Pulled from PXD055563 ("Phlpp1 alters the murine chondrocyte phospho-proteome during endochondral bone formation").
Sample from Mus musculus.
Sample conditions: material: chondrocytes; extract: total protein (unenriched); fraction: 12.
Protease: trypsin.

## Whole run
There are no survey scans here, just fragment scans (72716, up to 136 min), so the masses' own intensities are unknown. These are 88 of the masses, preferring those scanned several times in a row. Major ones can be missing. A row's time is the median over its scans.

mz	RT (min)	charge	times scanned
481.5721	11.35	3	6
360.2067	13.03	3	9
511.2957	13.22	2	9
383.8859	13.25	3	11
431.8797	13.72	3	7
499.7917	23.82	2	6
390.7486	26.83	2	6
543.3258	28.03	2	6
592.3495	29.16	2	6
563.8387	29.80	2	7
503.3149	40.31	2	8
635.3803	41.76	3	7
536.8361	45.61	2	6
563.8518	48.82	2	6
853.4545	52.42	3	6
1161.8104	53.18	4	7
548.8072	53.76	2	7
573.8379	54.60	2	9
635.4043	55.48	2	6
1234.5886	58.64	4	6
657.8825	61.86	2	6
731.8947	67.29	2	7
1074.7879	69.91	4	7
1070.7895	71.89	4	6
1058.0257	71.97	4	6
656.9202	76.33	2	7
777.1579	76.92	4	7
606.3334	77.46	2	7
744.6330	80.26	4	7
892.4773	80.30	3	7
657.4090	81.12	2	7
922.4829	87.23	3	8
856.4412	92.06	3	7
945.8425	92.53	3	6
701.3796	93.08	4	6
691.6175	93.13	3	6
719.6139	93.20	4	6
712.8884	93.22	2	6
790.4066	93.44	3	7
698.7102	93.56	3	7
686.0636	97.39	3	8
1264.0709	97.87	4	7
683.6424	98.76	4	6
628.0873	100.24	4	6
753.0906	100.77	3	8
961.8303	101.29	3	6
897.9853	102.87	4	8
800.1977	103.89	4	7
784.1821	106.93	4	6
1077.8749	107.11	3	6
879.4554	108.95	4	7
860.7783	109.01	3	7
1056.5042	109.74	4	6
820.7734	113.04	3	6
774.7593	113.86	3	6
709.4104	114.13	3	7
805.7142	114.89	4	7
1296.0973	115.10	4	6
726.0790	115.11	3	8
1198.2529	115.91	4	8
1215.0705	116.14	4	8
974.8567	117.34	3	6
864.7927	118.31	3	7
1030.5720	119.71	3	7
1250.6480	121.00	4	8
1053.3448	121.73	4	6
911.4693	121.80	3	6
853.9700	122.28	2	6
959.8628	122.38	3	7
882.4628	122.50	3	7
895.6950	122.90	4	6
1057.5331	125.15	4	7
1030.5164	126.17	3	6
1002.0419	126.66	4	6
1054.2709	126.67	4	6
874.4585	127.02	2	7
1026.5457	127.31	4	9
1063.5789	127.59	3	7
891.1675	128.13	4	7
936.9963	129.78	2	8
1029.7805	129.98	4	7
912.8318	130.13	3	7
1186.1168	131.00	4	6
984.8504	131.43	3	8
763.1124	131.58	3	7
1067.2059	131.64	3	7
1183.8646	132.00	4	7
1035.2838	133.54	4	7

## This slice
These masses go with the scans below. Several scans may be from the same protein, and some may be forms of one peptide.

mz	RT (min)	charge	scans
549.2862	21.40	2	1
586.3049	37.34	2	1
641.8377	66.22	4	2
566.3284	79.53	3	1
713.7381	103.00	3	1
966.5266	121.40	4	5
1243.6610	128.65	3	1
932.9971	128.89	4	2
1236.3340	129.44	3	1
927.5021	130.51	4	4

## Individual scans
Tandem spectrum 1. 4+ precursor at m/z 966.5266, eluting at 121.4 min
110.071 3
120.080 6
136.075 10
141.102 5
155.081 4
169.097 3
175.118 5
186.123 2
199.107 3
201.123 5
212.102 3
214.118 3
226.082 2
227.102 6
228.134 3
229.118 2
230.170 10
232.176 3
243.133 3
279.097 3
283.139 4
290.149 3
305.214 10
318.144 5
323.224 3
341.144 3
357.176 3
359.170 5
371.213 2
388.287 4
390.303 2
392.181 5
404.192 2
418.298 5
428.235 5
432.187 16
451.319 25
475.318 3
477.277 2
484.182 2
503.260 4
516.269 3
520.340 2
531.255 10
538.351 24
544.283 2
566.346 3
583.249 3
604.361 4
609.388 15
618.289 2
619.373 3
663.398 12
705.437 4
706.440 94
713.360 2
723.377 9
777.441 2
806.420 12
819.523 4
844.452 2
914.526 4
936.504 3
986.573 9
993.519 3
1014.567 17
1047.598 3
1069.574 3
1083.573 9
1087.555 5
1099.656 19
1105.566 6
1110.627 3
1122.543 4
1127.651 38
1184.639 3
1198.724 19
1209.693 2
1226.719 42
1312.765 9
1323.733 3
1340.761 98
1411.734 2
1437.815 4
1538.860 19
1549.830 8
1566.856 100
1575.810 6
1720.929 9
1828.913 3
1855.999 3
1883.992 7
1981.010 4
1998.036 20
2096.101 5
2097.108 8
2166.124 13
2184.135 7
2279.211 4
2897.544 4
Peptide call: (tmtpro)-RVYGSFLVNPEPGYNVSLLYDLENLPASK(tmtpro) [99%]
Source protein: Actin-related protein 2/3 complex subunit 2 (Arpc2, Q9CVB6)
Assignments: imm F (120.080), imm Y (136.075), internal PA-CO (141.102), internal PG (155.081), internal PA (169.097), internal VN-CO (186.123), internal PE-CO (199.107), internal SL (201.123), internal NP (212.102), internal VN (214.118), internal PE (227.102), internal NL (228.134), internal DL (229.118), internal LE (243.133), internal YD (279.097), whole tag (305.214), internal PGY (318.144), internal NPE (341.144), internal LEN (357.176), internal LYD (392.181), internal PGYN (432.187), y1 (451.319), y2-H2O (520.340), internal PGYNV (531.255), y2 (538.351), y3 (609.388), internal PGYNVS (618.289), b3-H2O (705.437), y4 (706.440), y5 (819.523), a6 (986.573), b6 (1014.567), b17-H2O 2+ (1083.573), a7 (1099.656), b7-NH3 (1110.627), b7 (1127.651), a8 (1198.724), b8-NH3 (1209.693), b8 (1226.719), a9 (1312.765), b9-NH3 (1323.733), b9 (1340.761), b10 (1437.815), a11 (1538.860), b11-NH3 (1549.830), b11 (1566.856), b13 (1720.929), a14 (1855.999), b14 (1883.992), b15-NH3 (1981.010), b15 (1998.036), b16 (2097.108), b17-H2O (2166.124), b17 (2184.135), b18-H2O (2279.211)

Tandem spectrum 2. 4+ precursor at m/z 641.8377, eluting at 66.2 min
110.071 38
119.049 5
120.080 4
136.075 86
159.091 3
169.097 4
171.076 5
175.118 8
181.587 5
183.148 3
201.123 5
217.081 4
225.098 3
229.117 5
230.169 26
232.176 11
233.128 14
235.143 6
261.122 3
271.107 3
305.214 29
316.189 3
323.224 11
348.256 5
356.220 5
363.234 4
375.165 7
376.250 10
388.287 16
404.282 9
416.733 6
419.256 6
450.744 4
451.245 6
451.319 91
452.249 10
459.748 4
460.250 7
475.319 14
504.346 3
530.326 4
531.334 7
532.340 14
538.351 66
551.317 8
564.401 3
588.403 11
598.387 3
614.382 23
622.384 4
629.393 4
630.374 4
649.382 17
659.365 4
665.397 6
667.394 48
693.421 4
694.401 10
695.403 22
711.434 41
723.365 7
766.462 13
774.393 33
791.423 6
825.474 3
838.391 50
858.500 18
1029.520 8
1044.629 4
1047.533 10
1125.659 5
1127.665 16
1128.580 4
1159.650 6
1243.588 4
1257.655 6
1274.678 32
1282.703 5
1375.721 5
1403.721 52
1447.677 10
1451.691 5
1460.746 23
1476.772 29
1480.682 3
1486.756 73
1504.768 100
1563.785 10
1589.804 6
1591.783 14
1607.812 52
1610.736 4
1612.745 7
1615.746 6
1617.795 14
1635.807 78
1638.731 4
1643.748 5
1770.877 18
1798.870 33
Peptide call: (tmtpro)-AVIHYRDDETMYVESK(tmtpro) [99%]
Source protein: Actin-related protein 2/3 complex subunit 2 (Arpc2, Q9CVB6)
Assignments: imm H (110.071), imm Y (136.075), internal VE-CO (201.123), internal ES (217.081), internal VE (229.117), whole tag (305.214), a1 (348.256), b4 2+ (363.234), b1 (376.250), y1 (451.319), b2 (475.319), y2 (538.351), b3 (588.403), y3-H2O (649.382), y3 (667.394), y4 (766.462), b6 (1044.629), b7 (1159.650), b8-NH3 (1257.655), b8 (1274.678), a9 (1375.721), b9 (1403.721), a10 (1476.772), b10-H2O (1486.756), b10 (1504.768), a11 (1607.812), b11-H2O (1617.795), b11 (1635.807), a12 (1770.877), b12 (1798.870)

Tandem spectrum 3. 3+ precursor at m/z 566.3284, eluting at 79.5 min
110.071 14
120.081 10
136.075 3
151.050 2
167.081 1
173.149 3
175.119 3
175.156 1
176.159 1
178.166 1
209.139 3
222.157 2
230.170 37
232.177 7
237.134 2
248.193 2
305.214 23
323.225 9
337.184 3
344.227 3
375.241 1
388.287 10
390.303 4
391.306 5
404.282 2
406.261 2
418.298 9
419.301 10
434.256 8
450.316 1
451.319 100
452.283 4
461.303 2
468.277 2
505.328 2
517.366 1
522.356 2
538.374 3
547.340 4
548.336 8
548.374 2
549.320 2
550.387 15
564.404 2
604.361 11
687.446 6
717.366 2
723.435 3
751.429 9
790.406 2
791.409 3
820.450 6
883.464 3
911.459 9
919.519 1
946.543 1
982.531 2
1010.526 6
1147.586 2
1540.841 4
Peptide call: (tmtpro)-ELGFC(cam)VHVK(tmtpro) [99%]
Source protein: Cyclin-L1 (Ccnl1, Q52KE7) (or a close relative)
Assignments: imm H (110.071), imm F (120.081), internal VH-CO (209.139), internal VH (237.134), whole tag (305.214), y3 2+ (344.227), a1 (406.261), b1 (434.256), y1 (451.319), b2 (547.340), y2 (550.387), b3 (604.361), y3 (687.446), a4 (723.435), b4 (751.429), a5 (883.464), b5 (911.459), y5 (946.543), a6 (982.531), b6 (1010.526), b7 (1147.586)

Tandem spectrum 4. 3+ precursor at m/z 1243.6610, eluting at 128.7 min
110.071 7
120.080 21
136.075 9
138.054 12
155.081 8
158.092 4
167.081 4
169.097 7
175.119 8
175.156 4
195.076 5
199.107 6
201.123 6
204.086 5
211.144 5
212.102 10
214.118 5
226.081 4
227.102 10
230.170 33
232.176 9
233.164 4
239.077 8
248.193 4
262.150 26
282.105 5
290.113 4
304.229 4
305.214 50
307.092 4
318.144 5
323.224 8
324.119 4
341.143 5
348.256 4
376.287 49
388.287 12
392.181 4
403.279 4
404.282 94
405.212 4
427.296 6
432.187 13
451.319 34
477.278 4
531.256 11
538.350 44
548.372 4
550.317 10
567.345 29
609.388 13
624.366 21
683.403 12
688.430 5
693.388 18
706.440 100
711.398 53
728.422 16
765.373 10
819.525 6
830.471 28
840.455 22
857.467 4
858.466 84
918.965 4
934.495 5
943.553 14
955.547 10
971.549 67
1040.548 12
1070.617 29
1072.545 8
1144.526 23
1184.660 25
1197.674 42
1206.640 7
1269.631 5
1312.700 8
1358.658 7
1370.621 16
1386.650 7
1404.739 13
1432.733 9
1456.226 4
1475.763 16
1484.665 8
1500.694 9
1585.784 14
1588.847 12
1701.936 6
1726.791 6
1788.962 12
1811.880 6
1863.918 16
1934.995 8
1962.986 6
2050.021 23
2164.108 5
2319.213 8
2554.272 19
Relative to scan 1, the neutral mass is about 134.12 Da lighter. Shared peaks include scan 1's y1, y2, y3, y4 and y5.
Peptide call: (tmtpro)-VYGSFLVNPEPGYNVSLLYDLENLPASK(tmtpro) plus a sodium ion in place of a proton (+21.982 Da), site not determined [90%]
Source protein: Actin-related protein 2/3 complex subunit 2 (Arpc2, Q9CVB6)
Assignments: imm F (120.080), imm Y (136.075), internal PG (155.081), internal PA (169.097), internal PE-CO (199.107), internal SL (201.123), internal LP (211.144), internal NP (212.102), internal VN (214.118), internal PE (227.102), whole tag (305.214), internal PGY (318.144), internal NPE (341.143), a1 (376.287), internal LYD (392.181), b1 (404.282), internal GSFL (405.212), internal PGYN (432.187), y1 (451.319), internal PGYNV (531.256), y2 (538.350), b2 (567.345), y3 (609.388), b3 (624.366), a4 (683.403), y4-H2O (688.430), b4-H2O (693.388), y4 (706.440), b4 (711.398), y5 (819.525), a5 (830.471), b5-H2O (840.455), b5 (858.466), a6 (943.553), b6 (971.549), b7 (1070.617), b8 (1184.660), y8 (1197.674), y9 (1312.700), y10 (1475.763), y11 (1588.847), y12 (1701.936), y13 (1788.962), y18 (2319.213)

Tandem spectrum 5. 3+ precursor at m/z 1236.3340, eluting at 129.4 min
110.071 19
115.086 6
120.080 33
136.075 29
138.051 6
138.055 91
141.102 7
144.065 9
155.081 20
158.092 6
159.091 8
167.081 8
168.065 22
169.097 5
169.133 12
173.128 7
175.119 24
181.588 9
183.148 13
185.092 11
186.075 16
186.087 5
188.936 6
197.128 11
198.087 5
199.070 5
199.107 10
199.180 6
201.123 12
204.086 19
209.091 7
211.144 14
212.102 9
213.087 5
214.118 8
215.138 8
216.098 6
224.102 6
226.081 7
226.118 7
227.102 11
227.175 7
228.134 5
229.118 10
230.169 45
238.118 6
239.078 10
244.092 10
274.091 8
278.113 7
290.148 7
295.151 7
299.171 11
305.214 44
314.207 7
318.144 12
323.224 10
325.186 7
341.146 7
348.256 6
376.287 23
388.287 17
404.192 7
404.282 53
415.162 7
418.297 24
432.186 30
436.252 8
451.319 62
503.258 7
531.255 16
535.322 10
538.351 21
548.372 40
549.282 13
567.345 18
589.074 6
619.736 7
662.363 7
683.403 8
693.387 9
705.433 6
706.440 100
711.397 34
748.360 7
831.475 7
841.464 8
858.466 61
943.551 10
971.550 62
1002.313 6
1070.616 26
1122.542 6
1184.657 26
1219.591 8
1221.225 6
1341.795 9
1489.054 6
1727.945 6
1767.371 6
Compared with scan 4, this peptide measures about 21.98 Da lighter. Recurring here: that scan's b4, b5, b6, b7, b8, y1, y2 and y4.
Peptide call: (tmtpro)-VYGSFLVNPEPGYNVSLLYDLENLPASK(tmtpro) [90%]
Source protein: Actin-related protein 2/3 complex subunit 2 (Arpc2, Q9CVB6)
Assignments: imm F (120.080), imm Y (136.075), whole tag (305.214), internal SLL (314.207), internal PGY (318.144), internal NLP (325.186), internal NPE (341.146), a1 (376.287), b1 (404.282), internal PGYN (432.186), y1 (451.319), internal PGYNV (531.255), y2 (538.351), b2 (567.345), a4 (683.403), b4-H2O (693.387), y4 (706.440), b4 (711.397), y12-H2O 2+ (831.475), b5 (858.466), a6 (943.551), b6 (971.550), b7 (1070.616), b8 (1184.657)

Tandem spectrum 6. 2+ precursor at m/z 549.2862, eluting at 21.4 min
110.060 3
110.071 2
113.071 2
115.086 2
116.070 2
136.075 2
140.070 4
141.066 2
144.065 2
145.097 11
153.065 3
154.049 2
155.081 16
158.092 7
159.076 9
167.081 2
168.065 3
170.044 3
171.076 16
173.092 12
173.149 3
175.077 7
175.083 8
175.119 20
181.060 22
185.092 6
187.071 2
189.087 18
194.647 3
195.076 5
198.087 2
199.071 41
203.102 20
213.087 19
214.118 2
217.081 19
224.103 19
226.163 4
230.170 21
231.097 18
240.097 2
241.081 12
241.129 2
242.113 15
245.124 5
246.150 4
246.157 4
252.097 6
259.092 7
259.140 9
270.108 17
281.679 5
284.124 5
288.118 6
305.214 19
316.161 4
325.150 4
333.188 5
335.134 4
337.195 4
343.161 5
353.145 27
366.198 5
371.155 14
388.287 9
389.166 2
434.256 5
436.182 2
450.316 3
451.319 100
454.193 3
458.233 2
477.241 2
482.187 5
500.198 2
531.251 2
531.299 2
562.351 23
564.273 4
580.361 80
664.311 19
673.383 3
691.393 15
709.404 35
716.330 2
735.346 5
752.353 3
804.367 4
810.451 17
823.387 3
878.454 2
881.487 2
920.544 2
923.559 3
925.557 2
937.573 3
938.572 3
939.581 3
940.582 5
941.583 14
Peptide call: ESATEEK(tmtpro) [98%]
Source protein: Dynactin subunit 2 (Dctn2, Q99KJ8)
Assignments: internal SA-H2O (141.066), internal AT-CO (145.097), internal AT-H2O (155.081), internal SA (159.076), internal AT (173.092), a2 (189.087), b2-H2O (199.071), internal TE-CO (203.102), internal TE-H2O (213.087), b2 (217.081), internal TE (231.097), internal EE-H2O (241.081), internal EE (259.092), b3-H2O (270.108), b3 (288.118), whole tag (305.214), b4-H2O (371.155), b4 (389.166), y1 (451.319), b5-H2O (500.198), y2-H2O (562.351), y2 (580.361), y3-H2O (691.393), y3 (709.404), y4 (810.451), y5 (881.487)

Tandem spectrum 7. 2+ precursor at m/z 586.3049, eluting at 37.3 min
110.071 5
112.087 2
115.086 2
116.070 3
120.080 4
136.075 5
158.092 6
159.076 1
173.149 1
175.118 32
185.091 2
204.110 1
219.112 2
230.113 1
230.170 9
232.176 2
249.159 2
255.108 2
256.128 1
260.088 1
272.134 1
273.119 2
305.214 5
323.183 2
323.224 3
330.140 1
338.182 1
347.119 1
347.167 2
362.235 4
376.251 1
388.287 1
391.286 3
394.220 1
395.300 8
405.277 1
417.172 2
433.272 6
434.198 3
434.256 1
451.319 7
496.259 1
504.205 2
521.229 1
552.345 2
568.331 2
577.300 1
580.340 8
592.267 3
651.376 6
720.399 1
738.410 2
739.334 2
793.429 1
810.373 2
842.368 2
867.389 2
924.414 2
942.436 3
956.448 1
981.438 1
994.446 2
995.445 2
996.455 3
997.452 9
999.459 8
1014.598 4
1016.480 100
Peptide call: (tmtpro)-GAFASSGDR [99%]
Source protein: Tapasin-related protein (Tapbpl, Q8VD31)
Assignments: imm R-NH3 (112.087), imm F (120.080), y1-NH3 (158.092), y1 (175.118), internal SGD (260.088), y2-H2O (272.134), y2-NH3 (273.119), whole tag (305.214), y3-NH3 (330.140), internal SSGD (347.119), y3 (347.167), b1 (362.235), a2 (405.277), y4-NH3 (417.172), b2 (433.272), y4 (434.198), y5-NH3 (504.205), y5 (521.229), a3 (552.345), p-H2O 2+ (577.300), b3 (580.340), y6 (592.267), b4 (651.376), b5-H2O (720.399), b5 (738.410), y7 (739.334), y8 (810.373)

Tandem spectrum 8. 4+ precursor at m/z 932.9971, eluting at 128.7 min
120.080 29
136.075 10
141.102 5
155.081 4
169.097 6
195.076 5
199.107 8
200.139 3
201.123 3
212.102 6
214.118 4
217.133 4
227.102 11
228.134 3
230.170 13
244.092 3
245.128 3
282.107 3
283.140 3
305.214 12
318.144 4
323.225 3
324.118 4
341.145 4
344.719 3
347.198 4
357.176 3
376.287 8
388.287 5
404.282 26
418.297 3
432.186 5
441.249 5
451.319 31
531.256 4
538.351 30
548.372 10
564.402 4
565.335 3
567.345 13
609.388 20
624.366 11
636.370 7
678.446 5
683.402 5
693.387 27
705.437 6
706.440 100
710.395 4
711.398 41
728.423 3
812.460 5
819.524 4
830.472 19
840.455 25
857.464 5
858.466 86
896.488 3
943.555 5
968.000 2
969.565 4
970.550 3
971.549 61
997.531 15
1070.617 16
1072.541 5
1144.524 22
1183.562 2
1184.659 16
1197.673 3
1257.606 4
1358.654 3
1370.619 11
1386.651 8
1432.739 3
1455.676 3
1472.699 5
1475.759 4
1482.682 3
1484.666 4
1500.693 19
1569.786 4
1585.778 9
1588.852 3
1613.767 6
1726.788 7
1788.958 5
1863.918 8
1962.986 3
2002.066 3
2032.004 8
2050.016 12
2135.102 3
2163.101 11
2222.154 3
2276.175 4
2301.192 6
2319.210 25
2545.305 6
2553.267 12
The same neutral mass as scan 4, at another charge and at about the same time. The peaks in common include that scan's y3, y4, y5, y8, y10, y11, y13 and y18.
Peptide call: (tmtpro)-VYGSFLVNPEPGYNVSLLYDLENLPASK(tmtpro), carrying a sodium ion in place of a proton (+21.982 Da) at an undetermined site [90%]
Source protein: Actin-related protein 2/3 complex subunit 2 (Arpc2, Q9CVB6)
Assignments: imm F (120.080), imm Y (136.075), internal PA-CO (141.102), internal PG (155.081), internal PA (169.097), internal PE-CO (199.107), internal NL-CO (200.139), internal SL (201.123), internal NP (212.102), internal VN (214.118), internal PE (227.102), internal NL (228.134), whole tag (305.214), internal PGY (318.144), internal NPE (341.145), y4-H2O 2+ (344.719), a1 (376.287), b1 (404.282), internal PGYN (432.186), y1 (451.319), internal PGYNV (531.256), y2 (538.351), b2 (567.345), y3 (609.388), b3 (624.366), a4 (683.402), b4-H2O (693.387), y4 (706.440), b4 (711.398), y5 (819.524), a5 (830.472), b5-H2O (840.455), b5 (858.466), a6 (943.555), b6 (971.549), b7 (1070.617), b8 (1184.659), y8 (1197.673), y10 (1475.759), y11 (1588.852), y13 (1788.958), y15 (2002.066), y17 (2222.154), y18-H2O (2301.192), y18 (2319.210), y20 (2545.305)

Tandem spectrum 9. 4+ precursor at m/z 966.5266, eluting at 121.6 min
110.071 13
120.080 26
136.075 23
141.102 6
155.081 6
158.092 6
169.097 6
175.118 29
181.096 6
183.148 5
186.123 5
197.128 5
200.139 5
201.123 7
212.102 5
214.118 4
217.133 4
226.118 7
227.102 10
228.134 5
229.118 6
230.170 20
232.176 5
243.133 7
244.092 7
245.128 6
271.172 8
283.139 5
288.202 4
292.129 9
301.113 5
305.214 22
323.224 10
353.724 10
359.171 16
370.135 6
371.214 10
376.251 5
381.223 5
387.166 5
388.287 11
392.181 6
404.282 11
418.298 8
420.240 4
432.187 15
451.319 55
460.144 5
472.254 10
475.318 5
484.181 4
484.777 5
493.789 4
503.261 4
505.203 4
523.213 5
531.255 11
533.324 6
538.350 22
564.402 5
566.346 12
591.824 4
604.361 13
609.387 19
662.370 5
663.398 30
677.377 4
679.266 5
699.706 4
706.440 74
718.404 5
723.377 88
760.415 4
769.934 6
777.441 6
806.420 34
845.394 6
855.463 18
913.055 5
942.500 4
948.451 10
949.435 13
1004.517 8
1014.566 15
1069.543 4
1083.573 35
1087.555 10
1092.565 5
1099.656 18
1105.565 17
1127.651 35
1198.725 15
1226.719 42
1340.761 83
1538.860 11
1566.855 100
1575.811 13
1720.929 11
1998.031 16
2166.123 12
The same precursor as scan 1 and at about the same time. Recurring here: that scan's b9, b11, b13, b15, y1, y2, y3 and y4.
Peptide call: (tmtpro)-RVYGSFLVNPEPGYNVSLLYDLENLPASK(tmtpro) [90%]
Source protein: Actin-related protein 2/3 complex subunit 2 (Arpc2, Q9CVB6)
Assignments: imm F (120.080), imm Y (136.075), internal PA-CO (141.102), internal PG (155.081), internal PA (169.097), internal VN-CO (186.123), internal NL-CO (200.139), internal SL (201.123), internal NP (212.102), internal VN (214.118), internal PE (227.102), internal NL (228.134), internal DL (229.118), internal LE (243.133), internal EN (244.092), internal GSF (292.129), whole tag (305.214), y4 2+ (353.724), internal LYD (392.181), internal PGYN (432.187), y1 (451.319), internal PGYNV (531.255), y2 (538.350), y3 (609.387), b9-NH3 2+ (662.370), y4 (706.440), b14 2+ (942.500), b6 (1014.566), b17-H2O 2+ (1083.573), b17 2+ (1092.565), a7 (1099.656), b7 (1127.651), a8 (1198.725), b8 (1226.719), b9 (1340.761), a11 (1538.860), b11 (1566.855), b13 (1720.929), b15 (1998.031), b17-H2O (2166.123)

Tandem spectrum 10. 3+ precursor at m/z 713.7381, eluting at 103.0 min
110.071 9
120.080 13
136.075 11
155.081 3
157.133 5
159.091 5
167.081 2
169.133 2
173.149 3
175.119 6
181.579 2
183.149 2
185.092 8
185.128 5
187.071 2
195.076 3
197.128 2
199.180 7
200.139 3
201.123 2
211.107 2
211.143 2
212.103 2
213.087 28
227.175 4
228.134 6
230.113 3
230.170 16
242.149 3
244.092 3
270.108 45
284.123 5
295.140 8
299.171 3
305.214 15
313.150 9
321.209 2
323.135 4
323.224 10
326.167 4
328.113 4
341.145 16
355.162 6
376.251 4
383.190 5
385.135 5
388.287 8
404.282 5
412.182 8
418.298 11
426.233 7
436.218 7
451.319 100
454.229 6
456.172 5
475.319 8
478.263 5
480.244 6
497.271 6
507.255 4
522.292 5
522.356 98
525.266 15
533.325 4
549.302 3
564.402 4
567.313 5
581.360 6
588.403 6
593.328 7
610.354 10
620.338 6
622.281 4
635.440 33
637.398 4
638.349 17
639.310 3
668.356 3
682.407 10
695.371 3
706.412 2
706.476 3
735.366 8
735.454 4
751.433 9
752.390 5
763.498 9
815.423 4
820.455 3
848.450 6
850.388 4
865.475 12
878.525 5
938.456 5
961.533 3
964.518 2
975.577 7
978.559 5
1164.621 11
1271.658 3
Peptide call: LLGPDAAINLADPDGALAK(tmtpro) [99%]
Source protein: Dynactin subunit 2 (Dctn2, Q99KJ8)
Assignments: internal GP (155.081), internal AI-CO (157.133), internal PD-CO (185.092), internal AI (185.128), internal DA (187.071), a2 (199.180), internal IN-CO (200.139), internal PD (213.087), b2 (227.175), internal IN (228.134), internal GAL (242.149), internal DGA (244.092), internal GPD (270.108), internal PDA (284.123), internal AIN (299.171), whole tag (305.214), internal DPD (328.113), internal GPDA (341.145), internal PDAA (355.162), internal LGPD (383.190), internal DPDG (385.135), y1 (451.319), internal PDGAL (454.229), b5-H2O (478.263), y2 (522.356), internal PDGALA (525.266), b6-H2O (549.302), b6 (567.313), a7 (610.354), b7-H2O (620.338), y3 (635.440), b7 (638.349), y4 (706.476), b8 (751.433), y5 (763.498), b9-NH3 (848.450), b9 (865.475), y6 (878.525), b10-NH3 (961.533), y7 (975.577), b10 (978.559), b12 (1164.621)

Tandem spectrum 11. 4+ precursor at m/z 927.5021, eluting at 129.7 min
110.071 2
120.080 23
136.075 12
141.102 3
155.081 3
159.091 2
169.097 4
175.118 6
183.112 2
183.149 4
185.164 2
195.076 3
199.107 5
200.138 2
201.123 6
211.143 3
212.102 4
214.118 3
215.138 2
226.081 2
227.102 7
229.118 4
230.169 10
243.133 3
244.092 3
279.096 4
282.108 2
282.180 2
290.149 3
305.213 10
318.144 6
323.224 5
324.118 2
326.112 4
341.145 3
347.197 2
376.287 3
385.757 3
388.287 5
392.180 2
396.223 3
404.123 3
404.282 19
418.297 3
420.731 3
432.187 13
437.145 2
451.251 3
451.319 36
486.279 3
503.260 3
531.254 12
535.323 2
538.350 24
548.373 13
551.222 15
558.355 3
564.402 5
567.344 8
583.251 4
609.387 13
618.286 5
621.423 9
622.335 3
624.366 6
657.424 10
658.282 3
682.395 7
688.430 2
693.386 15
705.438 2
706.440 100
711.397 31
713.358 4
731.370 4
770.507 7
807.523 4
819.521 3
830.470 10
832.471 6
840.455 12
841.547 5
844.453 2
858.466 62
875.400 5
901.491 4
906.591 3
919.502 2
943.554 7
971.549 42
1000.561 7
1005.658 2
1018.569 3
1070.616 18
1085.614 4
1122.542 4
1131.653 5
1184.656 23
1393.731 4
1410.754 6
Same neutral mass as scan 5, at another charge and at about the same time. Shared peaks include that scan's b4, b5, b6, b7, b8, y1, y2 and y4.
Peptide call: (tmtpro)-VYGSFLVNPEPGYNVSLLYDLENLPASK(tmtpro) [99%]
Source protein: Actin-related protein 2/3 complex subunit 2 (Arpc2, Q9CVB6)
Assignments: imm F (120.080), imm Y (136.075), internal PA-CO (141.102), internal PG (155.081), internal PA (169.097), internal SL-H2O (183.112), internal LP-CO (183.149), internal PE-CO (199.107), internal SL (201.123), internal LP (211.143), internal NP (212.102), internal VN (214.118), internal LE-CO (215.138), internal EN-H2O (226.081), internal PE (227.102), internal DL (229.118), internal LE (243.133), internal EN (244.092), internal YD (279.096), internal LPA (282.180), whole tag (305.213), internal PGY (318.144), internal NPE (341.145), a1 (376.287), internal LYD (392.180), internal NLPA (396.223), b1 (404.282), internal PGYN (432.187), y1 (451.319), internal PGYNV (531.254), y2 (538.350), b2 (567.344), y3 (609.387), internal PGYNVS (618.286), b3 (624.366), internal PEPGYN (658.282), y4-H2O (688.430), b4-H2O (693.386), y4 (706.440), b4 (711.397), y5 (819.521), a5 (830.470), b5-H2O (840.455), b5 (858.466), a6 (943.554), b6 (971.549), b7 (1070.616), b8 (1184.656), b10-NH3 (1393.731), b10 (1410.754)

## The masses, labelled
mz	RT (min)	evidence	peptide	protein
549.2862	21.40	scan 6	ESATEEK(tmtpro)	Dctn2
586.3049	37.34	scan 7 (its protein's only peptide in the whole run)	(tmtpro)-GAFASSGDR	Tapbpl (rests on one peptide)
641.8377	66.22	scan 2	(tmtpro)-AVIHYRDDETMYVESK(tmtpro)	Arpc2
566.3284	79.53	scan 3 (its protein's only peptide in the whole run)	(tmtpro)-ELGFC(cam)VHVK(tmtpro)	Ccnl1 (or a close relative) (rests on one peptide)
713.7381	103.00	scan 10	LLGPDAAINLADPDGALAK(tmtpro)	Dctn2
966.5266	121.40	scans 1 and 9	(tmtpro)-RVYGSFLVNPEPGYNVSLLYDLENLPASK(tmtpro)	Arpc2
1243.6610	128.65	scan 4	(tmtpro)-VYGSFLVNPEPGYNVSLLYDLENLPASK(tmtpro) + a sodium ion in place of a proton (+21.982 Da) (site open)	Arpc2
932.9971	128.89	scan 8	(tmtpro)-VYGSFLVNPEPGYNVSLLYDLENLPASK(tmtpro), carrying a sodium ion in place of a proton (+21.982 Da) at an undetermined site	Arpc2
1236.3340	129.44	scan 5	(tmtpro)-VYGSFLVNPEPGYNVSLLYDLENLPASK(tmtpro)	Arpc2
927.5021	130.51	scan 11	(tmtpro)-VYGSFLVNPEPGYNVSLLYDLENLPASK(tmtpro)	Arpc2

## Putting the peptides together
- Scans 1, 2, 4, 5, 8, 9 and 11: 3 peptides of Actin-related protein 2/3 complex subunit 2 (Arpc2, Q9CVB6). These scans cover residues 78-106 and 142-157 of its 300 residues.
- Scans 6 and 10: 2 peptides of Dynactin subunit 2 (Dctn2, Q99KJ8). These scans cover residues 126-132 and 157-175 of its 402 residues.